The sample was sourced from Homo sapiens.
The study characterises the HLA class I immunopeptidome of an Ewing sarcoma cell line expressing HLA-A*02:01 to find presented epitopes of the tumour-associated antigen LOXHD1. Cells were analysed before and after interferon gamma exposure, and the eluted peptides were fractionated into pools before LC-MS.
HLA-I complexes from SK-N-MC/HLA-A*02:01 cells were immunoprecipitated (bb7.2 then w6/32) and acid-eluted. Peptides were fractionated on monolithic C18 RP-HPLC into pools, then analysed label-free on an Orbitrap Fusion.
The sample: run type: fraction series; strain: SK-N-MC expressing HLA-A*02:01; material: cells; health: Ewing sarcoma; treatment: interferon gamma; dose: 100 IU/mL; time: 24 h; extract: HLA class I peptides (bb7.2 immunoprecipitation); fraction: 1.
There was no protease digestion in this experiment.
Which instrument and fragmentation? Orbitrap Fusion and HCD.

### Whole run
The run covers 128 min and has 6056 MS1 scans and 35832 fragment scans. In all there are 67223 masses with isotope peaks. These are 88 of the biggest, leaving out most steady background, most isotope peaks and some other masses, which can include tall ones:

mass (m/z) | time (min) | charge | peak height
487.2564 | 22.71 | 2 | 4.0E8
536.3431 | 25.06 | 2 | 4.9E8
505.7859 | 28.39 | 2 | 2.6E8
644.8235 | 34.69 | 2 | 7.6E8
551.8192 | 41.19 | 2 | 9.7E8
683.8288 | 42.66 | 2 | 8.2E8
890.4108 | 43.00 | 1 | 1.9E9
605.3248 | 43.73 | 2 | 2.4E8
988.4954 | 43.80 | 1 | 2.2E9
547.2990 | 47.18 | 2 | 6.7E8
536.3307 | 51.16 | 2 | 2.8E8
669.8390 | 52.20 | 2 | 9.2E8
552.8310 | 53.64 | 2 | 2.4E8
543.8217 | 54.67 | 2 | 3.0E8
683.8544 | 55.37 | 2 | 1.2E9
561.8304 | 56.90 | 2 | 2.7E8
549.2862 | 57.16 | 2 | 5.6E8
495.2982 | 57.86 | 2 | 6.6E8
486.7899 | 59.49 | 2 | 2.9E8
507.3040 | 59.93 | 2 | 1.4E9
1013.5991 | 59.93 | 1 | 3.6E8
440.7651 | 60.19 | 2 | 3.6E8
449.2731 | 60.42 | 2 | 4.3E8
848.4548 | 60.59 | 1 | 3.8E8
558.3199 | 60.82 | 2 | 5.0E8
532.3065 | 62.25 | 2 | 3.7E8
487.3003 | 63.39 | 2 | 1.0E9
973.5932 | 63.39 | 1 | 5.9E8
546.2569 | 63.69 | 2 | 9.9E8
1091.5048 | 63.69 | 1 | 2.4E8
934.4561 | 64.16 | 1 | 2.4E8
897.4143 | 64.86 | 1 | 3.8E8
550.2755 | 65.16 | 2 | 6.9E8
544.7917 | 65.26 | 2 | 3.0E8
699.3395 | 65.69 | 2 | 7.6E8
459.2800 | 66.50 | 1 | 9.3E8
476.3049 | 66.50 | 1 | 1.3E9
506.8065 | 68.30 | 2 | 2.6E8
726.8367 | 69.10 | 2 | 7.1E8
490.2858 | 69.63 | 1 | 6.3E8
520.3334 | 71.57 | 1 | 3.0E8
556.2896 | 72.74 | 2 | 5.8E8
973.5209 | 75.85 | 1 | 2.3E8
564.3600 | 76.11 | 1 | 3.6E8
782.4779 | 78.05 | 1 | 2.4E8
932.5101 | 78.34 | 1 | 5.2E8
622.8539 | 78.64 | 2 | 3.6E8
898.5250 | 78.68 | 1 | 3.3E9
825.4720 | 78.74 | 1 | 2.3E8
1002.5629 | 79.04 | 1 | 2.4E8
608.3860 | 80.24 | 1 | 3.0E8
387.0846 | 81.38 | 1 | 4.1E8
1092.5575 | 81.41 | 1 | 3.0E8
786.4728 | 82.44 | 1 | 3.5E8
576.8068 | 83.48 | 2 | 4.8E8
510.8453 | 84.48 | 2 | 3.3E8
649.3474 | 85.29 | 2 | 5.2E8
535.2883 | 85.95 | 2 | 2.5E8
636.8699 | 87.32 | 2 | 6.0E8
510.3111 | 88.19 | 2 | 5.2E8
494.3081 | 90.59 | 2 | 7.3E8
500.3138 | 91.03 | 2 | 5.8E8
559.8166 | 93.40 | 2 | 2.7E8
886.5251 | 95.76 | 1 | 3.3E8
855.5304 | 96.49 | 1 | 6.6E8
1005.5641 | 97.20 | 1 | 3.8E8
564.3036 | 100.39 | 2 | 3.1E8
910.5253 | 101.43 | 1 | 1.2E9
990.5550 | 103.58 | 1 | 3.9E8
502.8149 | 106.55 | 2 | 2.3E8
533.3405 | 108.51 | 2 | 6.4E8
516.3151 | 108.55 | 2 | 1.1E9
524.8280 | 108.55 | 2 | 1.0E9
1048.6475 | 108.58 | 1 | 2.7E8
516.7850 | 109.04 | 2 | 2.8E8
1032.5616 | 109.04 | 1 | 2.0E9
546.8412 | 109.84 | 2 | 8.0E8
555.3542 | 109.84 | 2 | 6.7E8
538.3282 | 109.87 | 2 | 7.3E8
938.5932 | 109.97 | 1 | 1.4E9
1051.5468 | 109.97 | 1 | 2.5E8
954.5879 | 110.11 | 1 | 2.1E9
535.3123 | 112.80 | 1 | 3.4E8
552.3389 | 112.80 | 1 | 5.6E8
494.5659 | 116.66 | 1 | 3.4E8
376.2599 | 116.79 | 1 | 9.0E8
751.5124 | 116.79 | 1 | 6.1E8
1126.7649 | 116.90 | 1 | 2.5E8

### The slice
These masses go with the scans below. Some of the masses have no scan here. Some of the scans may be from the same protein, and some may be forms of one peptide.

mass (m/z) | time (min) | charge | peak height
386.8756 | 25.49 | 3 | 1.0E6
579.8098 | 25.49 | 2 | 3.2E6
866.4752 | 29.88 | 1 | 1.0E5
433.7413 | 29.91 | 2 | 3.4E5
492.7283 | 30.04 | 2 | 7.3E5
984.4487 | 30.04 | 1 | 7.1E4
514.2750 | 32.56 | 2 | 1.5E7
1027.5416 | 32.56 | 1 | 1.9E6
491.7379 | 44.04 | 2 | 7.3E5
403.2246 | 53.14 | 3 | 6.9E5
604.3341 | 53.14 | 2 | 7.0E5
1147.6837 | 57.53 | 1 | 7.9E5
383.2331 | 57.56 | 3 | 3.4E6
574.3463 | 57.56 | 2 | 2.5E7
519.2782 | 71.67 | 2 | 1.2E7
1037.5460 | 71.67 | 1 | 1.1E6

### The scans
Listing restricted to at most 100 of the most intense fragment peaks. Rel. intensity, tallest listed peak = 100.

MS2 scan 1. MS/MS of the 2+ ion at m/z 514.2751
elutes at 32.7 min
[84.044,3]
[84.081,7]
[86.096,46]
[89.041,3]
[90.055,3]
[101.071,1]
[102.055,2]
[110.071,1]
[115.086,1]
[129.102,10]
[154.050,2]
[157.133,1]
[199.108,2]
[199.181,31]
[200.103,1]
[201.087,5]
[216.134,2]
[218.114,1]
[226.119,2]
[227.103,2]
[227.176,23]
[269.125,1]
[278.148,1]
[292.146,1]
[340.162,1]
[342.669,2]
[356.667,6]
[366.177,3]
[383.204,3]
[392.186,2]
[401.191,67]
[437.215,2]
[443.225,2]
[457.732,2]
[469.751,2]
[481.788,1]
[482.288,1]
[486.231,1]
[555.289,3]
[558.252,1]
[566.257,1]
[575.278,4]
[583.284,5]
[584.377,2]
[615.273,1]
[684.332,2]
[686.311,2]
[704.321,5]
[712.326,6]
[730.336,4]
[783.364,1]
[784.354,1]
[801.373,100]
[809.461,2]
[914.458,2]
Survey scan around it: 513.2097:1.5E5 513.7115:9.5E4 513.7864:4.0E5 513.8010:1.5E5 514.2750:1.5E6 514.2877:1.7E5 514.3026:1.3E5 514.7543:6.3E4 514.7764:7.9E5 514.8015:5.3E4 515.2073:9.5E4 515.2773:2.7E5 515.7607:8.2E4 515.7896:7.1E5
Fragment ions:
- 84.044: Imm-E-H2O
- 86.096: Imm-L/I
- 90.055: y_1
- 102.055: Imm-E
- 199.108: internal-PE-CO
- 199.181: a_2
- 201.087: y_2-H2O
- 227.103: internal-PE
- 227.176: b_2
- 383.204: internal-PER
- 392.186: y_7-H2O 2+
- 401.191: y_7 2+
- 457.732: y_8 2+
- 469.751: b_8 2+
- 486.231: internal-ERAE
- 558.252: y_5-NH3
- 575.278: y_5
- 583.284: internal-PERAE
- 686.311: y_6-H2O
- 704.321: y_6
- 712.326: internal-PERAEE
- 783.364: y_7-H2O
- 784.354: y_7-NH3
- 801.373: y_7
- 914.458: y_8
Leading candidate: ILPERAEEA
Probability correct: 99%
Protein: Alpha-endosulfine (ENSA, O43768)

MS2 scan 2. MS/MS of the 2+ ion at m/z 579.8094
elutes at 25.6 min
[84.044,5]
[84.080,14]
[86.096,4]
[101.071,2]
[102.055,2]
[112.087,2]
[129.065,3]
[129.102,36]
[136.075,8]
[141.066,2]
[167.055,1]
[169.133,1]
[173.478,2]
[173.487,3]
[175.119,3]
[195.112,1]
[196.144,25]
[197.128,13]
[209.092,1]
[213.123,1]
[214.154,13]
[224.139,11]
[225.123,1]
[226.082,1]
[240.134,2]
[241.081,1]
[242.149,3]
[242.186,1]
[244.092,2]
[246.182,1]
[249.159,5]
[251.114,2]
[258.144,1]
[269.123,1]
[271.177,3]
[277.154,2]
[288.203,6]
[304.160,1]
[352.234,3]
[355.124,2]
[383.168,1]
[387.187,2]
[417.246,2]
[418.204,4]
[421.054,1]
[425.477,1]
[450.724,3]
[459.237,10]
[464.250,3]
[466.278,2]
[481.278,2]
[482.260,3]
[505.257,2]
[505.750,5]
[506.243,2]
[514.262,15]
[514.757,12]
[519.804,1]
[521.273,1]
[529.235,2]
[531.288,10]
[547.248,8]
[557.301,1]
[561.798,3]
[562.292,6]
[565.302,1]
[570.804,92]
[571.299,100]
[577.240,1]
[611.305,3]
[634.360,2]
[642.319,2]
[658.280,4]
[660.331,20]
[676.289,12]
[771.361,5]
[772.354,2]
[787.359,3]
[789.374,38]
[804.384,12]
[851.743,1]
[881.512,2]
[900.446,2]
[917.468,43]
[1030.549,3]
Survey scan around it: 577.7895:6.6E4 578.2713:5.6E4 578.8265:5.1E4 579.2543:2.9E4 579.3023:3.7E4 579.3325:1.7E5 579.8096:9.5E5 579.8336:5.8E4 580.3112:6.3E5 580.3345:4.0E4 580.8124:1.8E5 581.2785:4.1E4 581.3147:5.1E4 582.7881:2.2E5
Fragment ions:
- 84.044: Imm-E-H2O
- 84.080: Imm-K-NH3
- 86.096: Imm-L/I
- 101.071: a_1
- 102.055: Imm-E
- 112.087: Imm-R-NH3
- 214.154: a_2
- 224.139: b_2-H2O
- 225.123: b_2-NH3
- 226.082: internal-EN-H2O
- 240.134: internal-KE-H2O
- 242.149: b_2
- 242.186: internal-LK
- 244.092: internal-EN
- 258.144: internal-KE
- 271.177: y_2-NH3
- 288.203: y_2
- 352.234: b_3-H2O
- 387.187: internal-KEE
- 417.246: y_3
- 450.724: y_7-NH3 2+
- 459.237: y_7 2+
- 481.278: b_4-H2O
- 482.260: b_4-NH3
- 505.257: b_8-H2O 2+
- 505.750: b_8-NH3 2+
- 514.262: b_8 2+
- 529.235: internal-ENER
- 531.288: y_4
- 570.804: p-H2O 2+
- 571.299: p-NH3 2+
- 611.305: b_5-NH3
- 642.319: y_5-H2O
- 660.331: y_5
- 771.361: y_6-H2O
- 772.354: y_6-NH3
- 789.374: y_6
- 900.446: y_7-NH3
- 917.468: y_7
- 1030.549: y_8
Leading candidate: QLKEENERL
Probability correct: 99%
Protein: CCAAT/enhancer-binding protein gamma (CEBPG, P53567)

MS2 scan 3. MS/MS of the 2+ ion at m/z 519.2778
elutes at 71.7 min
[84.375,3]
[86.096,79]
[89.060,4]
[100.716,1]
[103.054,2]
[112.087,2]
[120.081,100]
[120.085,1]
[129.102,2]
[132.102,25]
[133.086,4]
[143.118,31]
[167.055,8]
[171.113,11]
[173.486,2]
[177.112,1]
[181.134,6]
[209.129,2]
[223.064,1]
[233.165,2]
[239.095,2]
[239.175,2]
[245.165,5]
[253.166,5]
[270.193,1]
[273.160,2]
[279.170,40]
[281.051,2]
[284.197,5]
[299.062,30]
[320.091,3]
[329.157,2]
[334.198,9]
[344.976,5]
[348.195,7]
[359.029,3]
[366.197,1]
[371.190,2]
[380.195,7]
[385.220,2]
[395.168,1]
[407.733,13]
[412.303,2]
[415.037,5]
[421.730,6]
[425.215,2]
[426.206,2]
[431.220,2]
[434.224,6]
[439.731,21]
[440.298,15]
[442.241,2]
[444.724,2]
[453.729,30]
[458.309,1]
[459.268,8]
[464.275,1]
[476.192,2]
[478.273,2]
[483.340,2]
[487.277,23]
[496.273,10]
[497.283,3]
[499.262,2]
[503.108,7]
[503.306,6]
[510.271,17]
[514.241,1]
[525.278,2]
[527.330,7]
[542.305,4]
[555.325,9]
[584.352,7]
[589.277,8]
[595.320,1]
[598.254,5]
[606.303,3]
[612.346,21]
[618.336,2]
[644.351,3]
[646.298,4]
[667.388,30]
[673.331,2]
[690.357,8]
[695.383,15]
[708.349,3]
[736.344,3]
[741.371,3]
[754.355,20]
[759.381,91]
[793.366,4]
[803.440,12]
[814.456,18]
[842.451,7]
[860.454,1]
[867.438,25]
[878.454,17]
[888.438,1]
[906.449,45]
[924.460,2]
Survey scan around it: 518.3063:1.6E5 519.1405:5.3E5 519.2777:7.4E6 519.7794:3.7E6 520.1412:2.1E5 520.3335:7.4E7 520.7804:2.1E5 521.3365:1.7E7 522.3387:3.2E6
Fragment ions:
- 86.096: Imm-L/I
- 112.087: Imm-R-NH3
- 120.081: Imm-F
- 132.102: y_1
- 143.118: a_2
- 171.113: b_2
- 279.170: y_2
- 371.190: b_7-H2O 2+
- 380.195: b_7 2+
- 385.220: internal-IDR
- 425.215: b_4-NH3
- 426.206: y_3
- 434.224: y_7 2+
- 442.241: b_4
- 444.724: b_8-H2O 2+
- 453.729: b_8 2+
- 487.277: p-CH4SO 2+
- 510.271: p-H2O 2+
- 584.352: a_6
- 595.320: b_6-NH3
- 612.346: b_6
- 695.383: b_7-CH4SO
- 741.371: b_7-H2O
- 759.381: b_7
- 803.440: y_7-CH4SO
- 842.451: b_8-CH4SO
- 867.438: y_7
- 878.454: a_8
- 888.438: b_8-H2O
- 906.449: b_8
Leading candidate: GIDRVAM(ox)FL
Probability correct: 85%
Competing matches: another sequence or form - 15%

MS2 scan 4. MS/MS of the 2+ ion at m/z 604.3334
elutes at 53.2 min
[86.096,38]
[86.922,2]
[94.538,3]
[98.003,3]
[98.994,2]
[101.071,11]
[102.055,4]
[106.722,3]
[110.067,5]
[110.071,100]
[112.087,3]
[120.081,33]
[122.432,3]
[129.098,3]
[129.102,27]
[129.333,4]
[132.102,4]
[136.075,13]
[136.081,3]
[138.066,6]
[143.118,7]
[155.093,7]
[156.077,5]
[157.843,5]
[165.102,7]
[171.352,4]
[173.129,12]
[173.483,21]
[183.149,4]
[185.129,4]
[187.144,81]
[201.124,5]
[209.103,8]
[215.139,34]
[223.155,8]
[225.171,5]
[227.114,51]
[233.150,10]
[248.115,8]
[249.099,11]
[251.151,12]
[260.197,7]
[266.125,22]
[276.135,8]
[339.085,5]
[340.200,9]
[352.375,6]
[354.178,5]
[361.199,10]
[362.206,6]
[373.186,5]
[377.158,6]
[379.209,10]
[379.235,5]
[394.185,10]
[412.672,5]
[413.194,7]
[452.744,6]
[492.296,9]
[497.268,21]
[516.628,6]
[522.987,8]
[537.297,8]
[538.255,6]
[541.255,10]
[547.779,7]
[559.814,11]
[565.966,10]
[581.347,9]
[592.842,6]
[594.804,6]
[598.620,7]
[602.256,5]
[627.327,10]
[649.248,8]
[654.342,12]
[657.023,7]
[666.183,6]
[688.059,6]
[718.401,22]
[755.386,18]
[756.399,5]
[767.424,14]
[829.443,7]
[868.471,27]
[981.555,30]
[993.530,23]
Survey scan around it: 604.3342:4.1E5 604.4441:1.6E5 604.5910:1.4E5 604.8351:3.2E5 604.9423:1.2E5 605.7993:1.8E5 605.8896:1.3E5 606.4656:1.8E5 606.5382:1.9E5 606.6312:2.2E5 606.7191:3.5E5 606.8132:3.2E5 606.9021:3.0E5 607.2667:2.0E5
Fragment ions:
- 86.096: Imm-L/I
- 101.071: Imm-Q
- 110.071: Imm-H
- 120.081: Imm-F
- 187.144: a_2
- 209.103: y_2-H2O
- 215.139: b_2
- 223.155: internal-IH-CO
- 227.114: y_2
- 251.151: internal-IH
- 266.125: internal-QH
- 276.135: internal-FQ
- 340.200: y_3
- 362.206: b_3
- 379.209: internal-HQI
- 394.185: internal-QHQ
- 413.194: internal-FQH
- 492.296: internal-HQII
- 497.268: y_8 2+
- 541.255: internal-FQHQ
- 559.814: b_9 2+
- 581.347: y_5
- 627.327: b_5
- 718.401: y_6
- 755.386: b_6
- 829.443: y_7-NH3
- 868.471: b_7
- 981.555: b_8
- 993.530: y_8
Leading candidate: TLFQHQIIHA
Probability correct: 99%
Protein: Zinc finger protein 7 (ZNF7, P17097)

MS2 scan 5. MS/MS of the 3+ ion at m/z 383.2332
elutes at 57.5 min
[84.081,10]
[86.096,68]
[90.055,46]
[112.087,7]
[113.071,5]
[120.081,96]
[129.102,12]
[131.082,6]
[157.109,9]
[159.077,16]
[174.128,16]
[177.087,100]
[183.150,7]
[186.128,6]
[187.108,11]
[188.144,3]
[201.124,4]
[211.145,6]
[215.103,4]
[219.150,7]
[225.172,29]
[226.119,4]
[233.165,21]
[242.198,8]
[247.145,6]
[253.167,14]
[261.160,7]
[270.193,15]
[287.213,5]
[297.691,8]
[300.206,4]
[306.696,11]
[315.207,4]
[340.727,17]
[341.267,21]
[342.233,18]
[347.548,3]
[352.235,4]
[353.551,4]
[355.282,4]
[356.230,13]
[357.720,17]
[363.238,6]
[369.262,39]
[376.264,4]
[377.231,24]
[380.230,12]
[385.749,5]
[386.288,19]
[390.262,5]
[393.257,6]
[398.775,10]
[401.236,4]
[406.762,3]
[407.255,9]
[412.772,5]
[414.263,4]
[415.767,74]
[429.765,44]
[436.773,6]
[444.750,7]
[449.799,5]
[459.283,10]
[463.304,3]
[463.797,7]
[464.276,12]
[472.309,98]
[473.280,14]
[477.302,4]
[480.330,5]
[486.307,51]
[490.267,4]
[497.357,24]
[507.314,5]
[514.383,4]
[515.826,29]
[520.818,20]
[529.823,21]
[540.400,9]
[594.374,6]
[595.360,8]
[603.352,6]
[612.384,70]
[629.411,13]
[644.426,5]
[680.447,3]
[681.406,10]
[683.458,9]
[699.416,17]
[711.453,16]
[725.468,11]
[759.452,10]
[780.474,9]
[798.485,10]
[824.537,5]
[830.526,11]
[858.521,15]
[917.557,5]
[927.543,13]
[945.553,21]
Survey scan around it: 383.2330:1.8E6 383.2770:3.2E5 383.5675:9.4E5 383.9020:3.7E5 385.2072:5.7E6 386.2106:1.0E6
Fragment ions:
- 84.081: Imm-K-NH3
- 86.096: Imm-L/I
- 90.055: y_1
- 112.087: Imm-R-NH3
- 120.081: Imm-F
- 159.077: y_2-H2O
- 177.087: y_2
- 187.108: internal-DV-CO
- 201.124: internal-IS
- 215.103: internal-DV
- 219.150: internal-VF-CO
- 233.165: internal-FI-CO
- 242.198: a_2
- 247.145: internal-VF
- 253.167: b_2-NH3
- 261.160: internal-FI
- 270.193: b_2
- 297.691: b_5-H2O 2+
- 306.696: b_5 2+
- 341.267: a_3
- 352.235: b_3-NH3
- 356.230: b_6 2+
- 369.262: b_3
- 377.231: p-H2O 3+
- 429.765: b_7 2+
- 477.302: b_8-H2O 2+
- 480.330: b_4-NH3
- 486.307: b_8 2+
- 490.267: internal-KDVF
- 497.357: b_4
- 520.818: b_9-H2O 2+
- 529.823: b_9 2+
- 594.374: b_5-H2O
- 595.360: b_5-NH3
- 612.384: b_5
- 683.458: a_6
- 711.453: b_6
- 830.526: a_7
- 858.521: b_7
Leading candidate: RLVKDVFISA
Probability correct: 99%
Protein: Proteasome subunit beta type-1 (PSMB1, P20618)

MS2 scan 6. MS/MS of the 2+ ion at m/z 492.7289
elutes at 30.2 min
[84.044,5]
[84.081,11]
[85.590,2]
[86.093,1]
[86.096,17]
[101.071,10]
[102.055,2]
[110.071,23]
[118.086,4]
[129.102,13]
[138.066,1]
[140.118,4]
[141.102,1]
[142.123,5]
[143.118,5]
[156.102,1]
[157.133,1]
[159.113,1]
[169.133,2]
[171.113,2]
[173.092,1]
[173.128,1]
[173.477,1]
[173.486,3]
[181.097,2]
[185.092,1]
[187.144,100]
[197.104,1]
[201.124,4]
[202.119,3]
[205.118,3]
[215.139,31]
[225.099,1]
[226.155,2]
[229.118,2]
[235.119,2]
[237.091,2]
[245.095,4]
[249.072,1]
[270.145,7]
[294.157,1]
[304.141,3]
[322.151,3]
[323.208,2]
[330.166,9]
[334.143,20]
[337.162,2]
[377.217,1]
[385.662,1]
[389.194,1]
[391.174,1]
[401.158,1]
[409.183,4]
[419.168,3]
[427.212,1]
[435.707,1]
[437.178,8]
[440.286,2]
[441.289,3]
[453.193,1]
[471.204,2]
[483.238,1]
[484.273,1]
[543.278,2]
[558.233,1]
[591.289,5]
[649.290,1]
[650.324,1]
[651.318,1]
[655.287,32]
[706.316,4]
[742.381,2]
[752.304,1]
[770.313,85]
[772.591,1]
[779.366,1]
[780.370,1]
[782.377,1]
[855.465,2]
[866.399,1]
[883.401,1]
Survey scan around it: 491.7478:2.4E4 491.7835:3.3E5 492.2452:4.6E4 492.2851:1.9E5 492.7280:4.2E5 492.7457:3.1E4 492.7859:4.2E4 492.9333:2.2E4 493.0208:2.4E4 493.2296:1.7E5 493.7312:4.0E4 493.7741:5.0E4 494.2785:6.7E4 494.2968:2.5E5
Fragment ions:
- 86.096: Imm-L/I
- 110.071: Imm-H
- 173.092: y_2-CH4SO
- 185.092: internal-PS
- 187.144: a_2
- 197.104: internal-SH-CO
- 201.124: internal-ID-CO
- 215.139: b_2
- 225.099: internal-SH
- 229.118: internal-ID
- 235.119: internal-HP
- 237.091: y_2
- 245.095: internal-PM(ox)
- 270.145: y_3-CH4SO
- 304.141: internal-PSH-H2O
- 322.151: internal-PSH
- 330.166: b_3
- 334.143: y_3
- 385.662: y_7 2+
- 437.178: internal-DPSH
- 453.193: y_4-H2O
- 471.204: y_4
- 558.233: y_5
- 591.289: y_6-CH4SO
- 651.318: b_6
- 655.287: y_6
- 706.316: y_7-CH4SO
- 752.304: y_7-H2O
- 770.313: y_7
- 883.401: y_8
Leading candidate: TIDPSHPM(ox)A
Probability correct: 99%
Protein: Alanine--tRNA ligase, cytoplasmic (AARS1, P49588)

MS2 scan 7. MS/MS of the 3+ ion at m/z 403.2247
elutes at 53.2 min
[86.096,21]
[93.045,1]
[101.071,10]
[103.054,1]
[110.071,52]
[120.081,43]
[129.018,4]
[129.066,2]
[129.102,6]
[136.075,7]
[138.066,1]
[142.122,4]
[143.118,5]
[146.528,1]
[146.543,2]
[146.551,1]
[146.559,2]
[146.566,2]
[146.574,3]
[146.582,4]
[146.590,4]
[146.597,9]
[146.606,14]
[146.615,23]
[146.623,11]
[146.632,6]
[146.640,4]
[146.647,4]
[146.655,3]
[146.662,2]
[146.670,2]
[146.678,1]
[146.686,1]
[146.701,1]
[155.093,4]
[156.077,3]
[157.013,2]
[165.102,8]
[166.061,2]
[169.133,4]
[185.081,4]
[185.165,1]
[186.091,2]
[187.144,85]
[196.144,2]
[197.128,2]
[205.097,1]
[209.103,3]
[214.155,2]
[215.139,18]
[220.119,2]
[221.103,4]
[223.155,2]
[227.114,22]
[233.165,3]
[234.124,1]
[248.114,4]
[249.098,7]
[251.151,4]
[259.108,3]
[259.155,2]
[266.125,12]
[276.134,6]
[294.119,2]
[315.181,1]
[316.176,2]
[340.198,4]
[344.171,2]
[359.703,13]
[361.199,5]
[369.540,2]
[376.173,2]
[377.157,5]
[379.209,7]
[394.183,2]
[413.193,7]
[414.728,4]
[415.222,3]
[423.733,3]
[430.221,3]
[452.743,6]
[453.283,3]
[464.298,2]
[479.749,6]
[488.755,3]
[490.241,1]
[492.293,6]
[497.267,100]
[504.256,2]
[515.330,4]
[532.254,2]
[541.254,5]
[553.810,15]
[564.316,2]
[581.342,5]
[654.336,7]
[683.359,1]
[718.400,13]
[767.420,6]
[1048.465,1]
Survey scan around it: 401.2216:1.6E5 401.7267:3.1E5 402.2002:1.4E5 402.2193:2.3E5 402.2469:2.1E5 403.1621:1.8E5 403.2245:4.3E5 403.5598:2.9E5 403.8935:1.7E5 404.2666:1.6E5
The same neutral mass as scan 4, at another charge and at about the same time. The peaks in common include scan 4's b_2, y_2, y_3, y_5, y_6 and y_8 2+.
Fragment ions:
- 86.096: Imm-L/I
- 101.071: Imm-Q
- 110.071: Imm-H
- 120.081: Imm-F
- 187.144: a_2
- 197.128: b_2-H2O
- 209.103: y_2-H2O
- 215.139: b_2
- 223.155: internal-IH-CO
- 227.114: y_2
- 251.151: internal-IH
- 266.125: internal-QH
- 276.134: internal-FQ
- 340.198: y_3
- 359.703: y_6 2+
- 369.540: y_9 3+
- 379.209: internal-HQI
- 394.183: internal-QHQ
- 413.193: internal-FQH
- 415.222: y_7-NH3 2+
- 423.733: y_7 2+
- 453.283: y_4
- 488.755: y_8-NH3 2+
- 492.293: internal-HQII
- 497.267: y_8 2+
- 541.254: internal-FQHQ
- 553.810: y_9 2+
- 564.316: y_5-NH3
- 581.342: y_5
- 718.400: y_6
Leading candidate: TLFQHQIIHA
Probability correct: 99%
Protein: Zinc finger protein 7 (ZNF7, P17097)

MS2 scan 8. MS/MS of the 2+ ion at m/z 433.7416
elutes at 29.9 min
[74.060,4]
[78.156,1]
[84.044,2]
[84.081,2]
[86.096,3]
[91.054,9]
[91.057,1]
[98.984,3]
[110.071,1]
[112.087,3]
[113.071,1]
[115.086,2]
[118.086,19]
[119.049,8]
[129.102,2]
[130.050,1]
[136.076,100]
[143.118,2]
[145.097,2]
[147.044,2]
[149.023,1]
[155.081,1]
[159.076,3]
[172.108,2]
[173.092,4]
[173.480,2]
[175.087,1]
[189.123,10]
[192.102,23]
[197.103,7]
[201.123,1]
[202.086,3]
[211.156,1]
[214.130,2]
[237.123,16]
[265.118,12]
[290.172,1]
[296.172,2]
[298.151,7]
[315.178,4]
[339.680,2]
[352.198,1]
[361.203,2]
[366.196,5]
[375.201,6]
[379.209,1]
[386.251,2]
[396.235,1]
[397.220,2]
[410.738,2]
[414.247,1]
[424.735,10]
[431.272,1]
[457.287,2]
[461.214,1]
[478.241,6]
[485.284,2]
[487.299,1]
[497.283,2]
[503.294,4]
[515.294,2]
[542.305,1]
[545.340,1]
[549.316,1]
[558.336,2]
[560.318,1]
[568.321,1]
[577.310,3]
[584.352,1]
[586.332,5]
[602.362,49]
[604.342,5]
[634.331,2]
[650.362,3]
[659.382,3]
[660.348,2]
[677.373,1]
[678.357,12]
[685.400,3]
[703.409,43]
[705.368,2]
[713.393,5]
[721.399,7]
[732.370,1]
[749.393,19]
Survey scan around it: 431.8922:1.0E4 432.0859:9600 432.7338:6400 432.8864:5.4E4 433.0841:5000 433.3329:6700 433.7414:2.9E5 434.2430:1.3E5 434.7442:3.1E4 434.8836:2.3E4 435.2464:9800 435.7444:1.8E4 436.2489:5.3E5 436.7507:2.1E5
Fragment ions:
- 74.060: Imm-T
- 112.087: Imm-R-NH3
- 118.086: y_1
- 136.076: Imm-Y
- 145.097: internal-TA-CO
- 155.081: internal-TA-H2O
- 159.076: internal-TG
- 173.092: internal-TA
- 189.123: y_2
- 201.123: internal-VT
- 214.130: internal-GR
- 237.123: a_2
- 265.118: b_2
- 290.172: y_3
- 315.178: internal-TGR
- 339.680: b_6 2+
- 366.196: b_7-H2O 2+
- 375.201: b_7 2+
- 414.247: internal-TGRV
- 424.735: p-H2O 2+
- 461.214: b_4-NH3
- 478.241: b_4
- 545.340: y_5
- 549.316: a_5
- 577.310: b_5
- 584.352: y_6-H2O
- 602.362: y_6
- 650.362: a_6
- 660.348: b_6-H2O
- 678.357: b_6
- 685.400: y_7-H2O
- 703.409: y_7
- 721.399: a_7
- 732.370: b_7-NH3
- 749.393: b_7
Leading candidate: YTGRVTAV
Probability correct: 99%
Protein: ATPase MORC2 (MORC2, Q9Y6X9)

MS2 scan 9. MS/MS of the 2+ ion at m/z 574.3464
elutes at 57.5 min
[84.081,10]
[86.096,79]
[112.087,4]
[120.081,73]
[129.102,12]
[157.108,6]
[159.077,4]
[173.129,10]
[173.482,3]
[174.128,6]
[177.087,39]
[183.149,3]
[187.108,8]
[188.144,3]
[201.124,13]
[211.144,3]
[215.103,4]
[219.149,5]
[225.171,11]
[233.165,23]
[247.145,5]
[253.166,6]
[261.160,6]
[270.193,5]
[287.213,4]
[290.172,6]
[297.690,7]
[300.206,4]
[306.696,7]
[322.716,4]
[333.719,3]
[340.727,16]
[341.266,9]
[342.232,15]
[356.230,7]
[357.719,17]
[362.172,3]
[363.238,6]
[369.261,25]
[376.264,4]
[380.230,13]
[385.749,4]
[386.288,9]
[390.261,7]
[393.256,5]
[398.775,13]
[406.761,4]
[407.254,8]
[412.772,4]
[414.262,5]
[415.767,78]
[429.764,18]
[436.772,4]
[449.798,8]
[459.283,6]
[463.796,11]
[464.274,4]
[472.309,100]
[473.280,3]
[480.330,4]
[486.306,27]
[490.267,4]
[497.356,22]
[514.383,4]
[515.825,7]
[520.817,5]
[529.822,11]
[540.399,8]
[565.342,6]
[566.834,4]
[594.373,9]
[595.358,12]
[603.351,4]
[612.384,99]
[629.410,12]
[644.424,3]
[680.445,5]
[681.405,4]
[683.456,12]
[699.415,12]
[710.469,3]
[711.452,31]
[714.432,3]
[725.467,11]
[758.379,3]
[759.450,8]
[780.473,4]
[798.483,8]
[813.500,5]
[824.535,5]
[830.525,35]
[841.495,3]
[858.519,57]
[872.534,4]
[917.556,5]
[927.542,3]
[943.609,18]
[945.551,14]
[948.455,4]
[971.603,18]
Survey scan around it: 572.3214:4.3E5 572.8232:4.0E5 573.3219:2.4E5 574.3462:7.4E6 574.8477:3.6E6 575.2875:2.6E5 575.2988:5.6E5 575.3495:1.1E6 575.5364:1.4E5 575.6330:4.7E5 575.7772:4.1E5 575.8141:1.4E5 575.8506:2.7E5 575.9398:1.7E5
Same neutral mass as scan 5, at another charge and at about the same time. Shared peaks include scan 5's b_5 2+, b_6, b_6 2+, b_7, b_7 2+, b_8 2+, b_9 2+ and y_2.
Fragment ions:
- 84.081: Imm-K-NH3
- 86.096: Imm-L/I
- 112.087: Imm-R-NH3
- 120.081: Imm-F
- 159.077: y_2-H2O
- 173.129: internal-IS-CO
- 177.087: y_2
- 187.108: internal-DV-CO
- 201.124: internal-IS
- 215.103: internal-DV
- 219.149: internal-VF-CO
- 233.165: internal-FI-CO
- 247.145: internal-VF
- 253.166: b_2-NH3
- 261.160: internal-FI
- 270.193: b_2
- 290.172: y_3
- 297.690: b_5-H2O 2+
- 306.696: b_5 2+
- 341.266: a_3
- 356.230: b_6 2+
- 362.172: internal-DVF
- 369.261: b_3
- 429.764: b_7 2+
- 480.330: b_4-NH3
- 486.306: b_8 2+
- 490.267: internal-KDVF
- 497.356: b_4
- 520.817: b_9-H2O 2+
- 529.822: b_9 2+
- 565.342: p-H2O 2+
- 594.373: b_5-H2O
- 595.358: b_5-NH3
- 612.384: b_5
- 683.456: a_6
- 711.452: b_6
- 830.525: a_7
- 841.495: b_7-NH3
- 858.519: b_7
- 943.609: a_8
- 971.603: b_8
Leading candidate: RLVKDVFISA
Probability correct: 99%
Protein: Proteasome subunit beta type-1 (PSMB1, P20618)

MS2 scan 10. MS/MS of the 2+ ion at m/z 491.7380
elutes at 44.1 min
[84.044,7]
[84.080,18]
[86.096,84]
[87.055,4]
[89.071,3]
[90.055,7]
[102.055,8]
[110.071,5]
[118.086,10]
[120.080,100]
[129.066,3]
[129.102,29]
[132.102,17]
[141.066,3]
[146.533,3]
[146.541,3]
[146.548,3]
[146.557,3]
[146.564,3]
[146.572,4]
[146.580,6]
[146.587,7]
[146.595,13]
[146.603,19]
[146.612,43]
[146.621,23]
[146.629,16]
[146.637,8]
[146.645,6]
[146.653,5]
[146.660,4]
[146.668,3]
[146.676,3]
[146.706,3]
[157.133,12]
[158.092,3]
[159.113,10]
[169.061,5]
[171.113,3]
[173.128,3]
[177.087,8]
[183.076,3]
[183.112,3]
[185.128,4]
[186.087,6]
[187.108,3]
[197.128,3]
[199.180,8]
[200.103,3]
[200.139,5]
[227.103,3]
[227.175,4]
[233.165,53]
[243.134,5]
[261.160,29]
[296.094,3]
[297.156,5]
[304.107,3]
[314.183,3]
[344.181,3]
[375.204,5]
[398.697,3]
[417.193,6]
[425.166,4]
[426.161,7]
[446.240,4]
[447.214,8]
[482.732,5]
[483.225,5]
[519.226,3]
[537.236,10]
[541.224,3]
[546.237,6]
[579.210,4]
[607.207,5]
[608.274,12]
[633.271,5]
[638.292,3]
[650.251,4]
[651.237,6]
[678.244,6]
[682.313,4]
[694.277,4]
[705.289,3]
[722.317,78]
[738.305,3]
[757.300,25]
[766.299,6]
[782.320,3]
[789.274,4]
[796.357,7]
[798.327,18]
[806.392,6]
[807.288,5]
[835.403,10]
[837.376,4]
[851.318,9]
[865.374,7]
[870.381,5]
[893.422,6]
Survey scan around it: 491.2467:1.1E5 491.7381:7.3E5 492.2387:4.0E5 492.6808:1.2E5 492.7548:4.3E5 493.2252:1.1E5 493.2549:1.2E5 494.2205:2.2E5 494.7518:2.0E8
Fragment ions:
- 84.044: Imm-E-H2O
- 84.080: Imm-K-NH3
- 86.096: Imm-L/I
- 87.055: Imm-N
- 90.055: y_1
- 102.055: Imm-E
- 120.080: Imm-F
- 158.092: internal-NA-CO
- 177.087: y_2
- 186.087: internal-NA
- 200.139: internal-AK
- 233.165: a_2
- 261.160: b_2
- 314.183: internal-NAK
- 375.204: b_3
- 417.193: internal-NAKC
- 446.240: b_4
- 447.214: b_8 2+
- 482.732: p-H2O 2+
- 483.225: p-NH3 2+
- 519.226: y_5-H2O
- 537.236: y_5
- 608.274: y_6
- 705.289: y_7-NH3
- 722.317: y_7
- 806.392: b_7
- 835.403: y_8
- 893.422: b_8
Leading candidate: FLNAKCESA
Probability correct: 99%
Protein: Large ribosomal subunit protein eL24 (RPL24, P83731)

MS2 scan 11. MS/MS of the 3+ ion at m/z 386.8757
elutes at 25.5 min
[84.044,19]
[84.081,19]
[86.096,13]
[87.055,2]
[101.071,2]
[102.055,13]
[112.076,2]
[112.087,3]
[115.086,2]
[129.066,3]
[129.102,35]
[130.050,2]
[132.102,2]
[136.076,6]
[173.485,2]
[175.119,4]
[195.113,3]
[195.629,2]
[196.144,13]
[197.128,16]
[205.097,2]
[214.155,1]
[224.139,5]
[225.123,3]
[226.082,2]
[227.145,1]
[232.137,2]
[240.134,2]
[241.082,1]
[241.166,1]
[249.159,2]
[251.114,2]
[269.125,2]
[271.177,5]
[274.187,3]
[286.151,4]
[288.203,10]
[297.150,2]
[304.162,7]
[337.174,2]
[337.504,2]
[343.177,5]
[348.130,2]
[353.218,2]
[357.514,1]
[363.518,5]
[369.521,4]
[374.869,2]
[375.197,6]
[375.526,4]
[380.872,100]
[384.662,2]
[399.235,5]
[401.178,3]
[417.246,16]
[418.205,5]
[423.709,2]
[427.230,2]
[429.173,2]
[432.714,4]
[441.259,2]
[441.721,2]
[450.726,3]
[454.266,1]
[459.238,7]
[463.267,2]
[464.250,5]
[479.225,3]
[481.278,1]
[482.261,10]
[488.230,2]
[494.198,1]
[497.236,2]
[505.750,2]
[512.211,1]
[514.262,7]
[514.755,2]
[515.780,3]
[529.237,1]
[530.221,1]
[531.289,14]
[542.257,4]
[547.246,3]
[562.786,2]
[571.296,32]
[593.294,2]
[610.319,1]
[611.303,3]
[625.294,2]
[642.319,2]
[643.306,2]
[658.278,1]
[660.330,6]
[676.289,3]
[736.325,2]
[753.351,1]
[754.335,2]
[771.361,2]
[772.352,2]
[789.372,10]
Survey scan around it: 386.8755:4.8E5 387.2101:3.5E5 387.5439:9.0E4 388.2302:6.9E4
Same neutral mass as scan 2, at another charge and at about the same time. Recurring here: scan 2's b_8 2+, y_2, y_3, y_4, y_5, y_6 and y_7 2+.
Fragment ions:
- 84.044: Imm-E-H2O
- 84.081: Imm-K-NH3
- 86.096: Imm-L/I
- 87.055: Imm-N
- 101.071: a_1
- 102.055: Imm-E
- 112.087: Imm-R-NH3
- 132.102: y_1
- 214.155: a_2
- 224.139: b_2-H2O
- 225.123: b_2-NH3
- 271.177: y_2-NH3
- 286.151: internal-ER
- 288.203: y_2
- 353.218: b_3-NH3
- 380.872: p-H2O 3+
- 399.235: y_3-H2O
- 417.246: y_3
- 450.726: y_7-NH3 2+
- 459.238: y_7 2+
- 481.278: b_4-H2O
- 482.261: b_4-NH3
- 505.750: b_8-NH3 2+
- 514.262: b_8 2+
- 515.780: y_8 2+
- 529.237: internal-ENER
- 531.289: y_4
- 610.319: b_5-H2O
- 611.303: b_5-NH3
- 642.319: y_5-H2O
- 643.306: y_5-NH3
- 660.330: y_5
- 771.361: y_6-H2O
- 772.352: y_6-NH3
- 789.372: y_6
Leading candidate: QLKEENERL
Probability correct: 99%
Protein: CCAAT/enhancer-binding protein gamma (CEBPG, P53567)

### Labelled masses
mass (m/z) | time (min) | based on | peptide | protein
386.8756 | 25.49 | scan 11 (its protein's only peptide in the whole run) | QLKEENERL | CEBPG (rests on one peptide)
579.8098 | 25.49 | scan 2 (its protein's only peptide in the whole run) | QLKEENERL | CEBPG (rests on one peptide)
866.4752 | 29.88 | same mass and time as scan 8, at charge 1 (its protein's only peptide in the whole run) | YTGRVTAV | MORC2 (rests on one peptide)
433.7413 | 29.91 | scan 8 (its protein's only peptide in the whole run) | YTGRVTAV | MORC2 (rests on one peptide)
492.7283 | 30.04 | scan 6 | TIDPSHPM(ox)A | AARS1
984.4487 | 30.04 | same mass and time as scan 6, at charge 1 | TIDPSHPM(ox)A | AARS1
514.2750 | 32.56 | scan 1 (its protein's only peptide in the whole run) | ILPERAEEA | ENSA (rests on one peptide)
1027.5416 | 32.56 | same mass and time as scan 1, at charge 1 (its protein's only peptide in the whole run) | ILPERAEEA | ENSA (rests on one peptide)
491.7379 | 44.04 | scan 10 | FLNAKCESA | RPL24
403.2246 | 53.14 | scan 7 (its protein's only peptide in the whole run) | TLFQHQIIHA | ZNF7 (rests on one peptide)
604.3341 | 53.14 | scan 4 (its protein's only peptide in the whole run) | TLFQHQIIHA | ZNF7 (rests on one peptide)
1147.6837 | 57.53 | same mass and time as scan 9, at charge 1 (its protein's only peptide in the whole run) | RLVKDVFISA | PSMB1 (rests on one peptide)
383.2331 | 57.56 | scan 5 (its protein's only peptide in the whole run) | RLVKDVFISA | PSMB1 (rests on one peptide)
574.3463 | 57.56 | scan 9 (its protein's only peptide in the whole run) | RLVKDVFISA | PSMB1 (rests on one peptide)
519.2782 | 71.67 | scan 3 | GIDRVAM(ox)FL | -
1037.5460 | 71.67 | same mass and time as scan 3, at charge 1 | GIDRVAM(ox)FL | -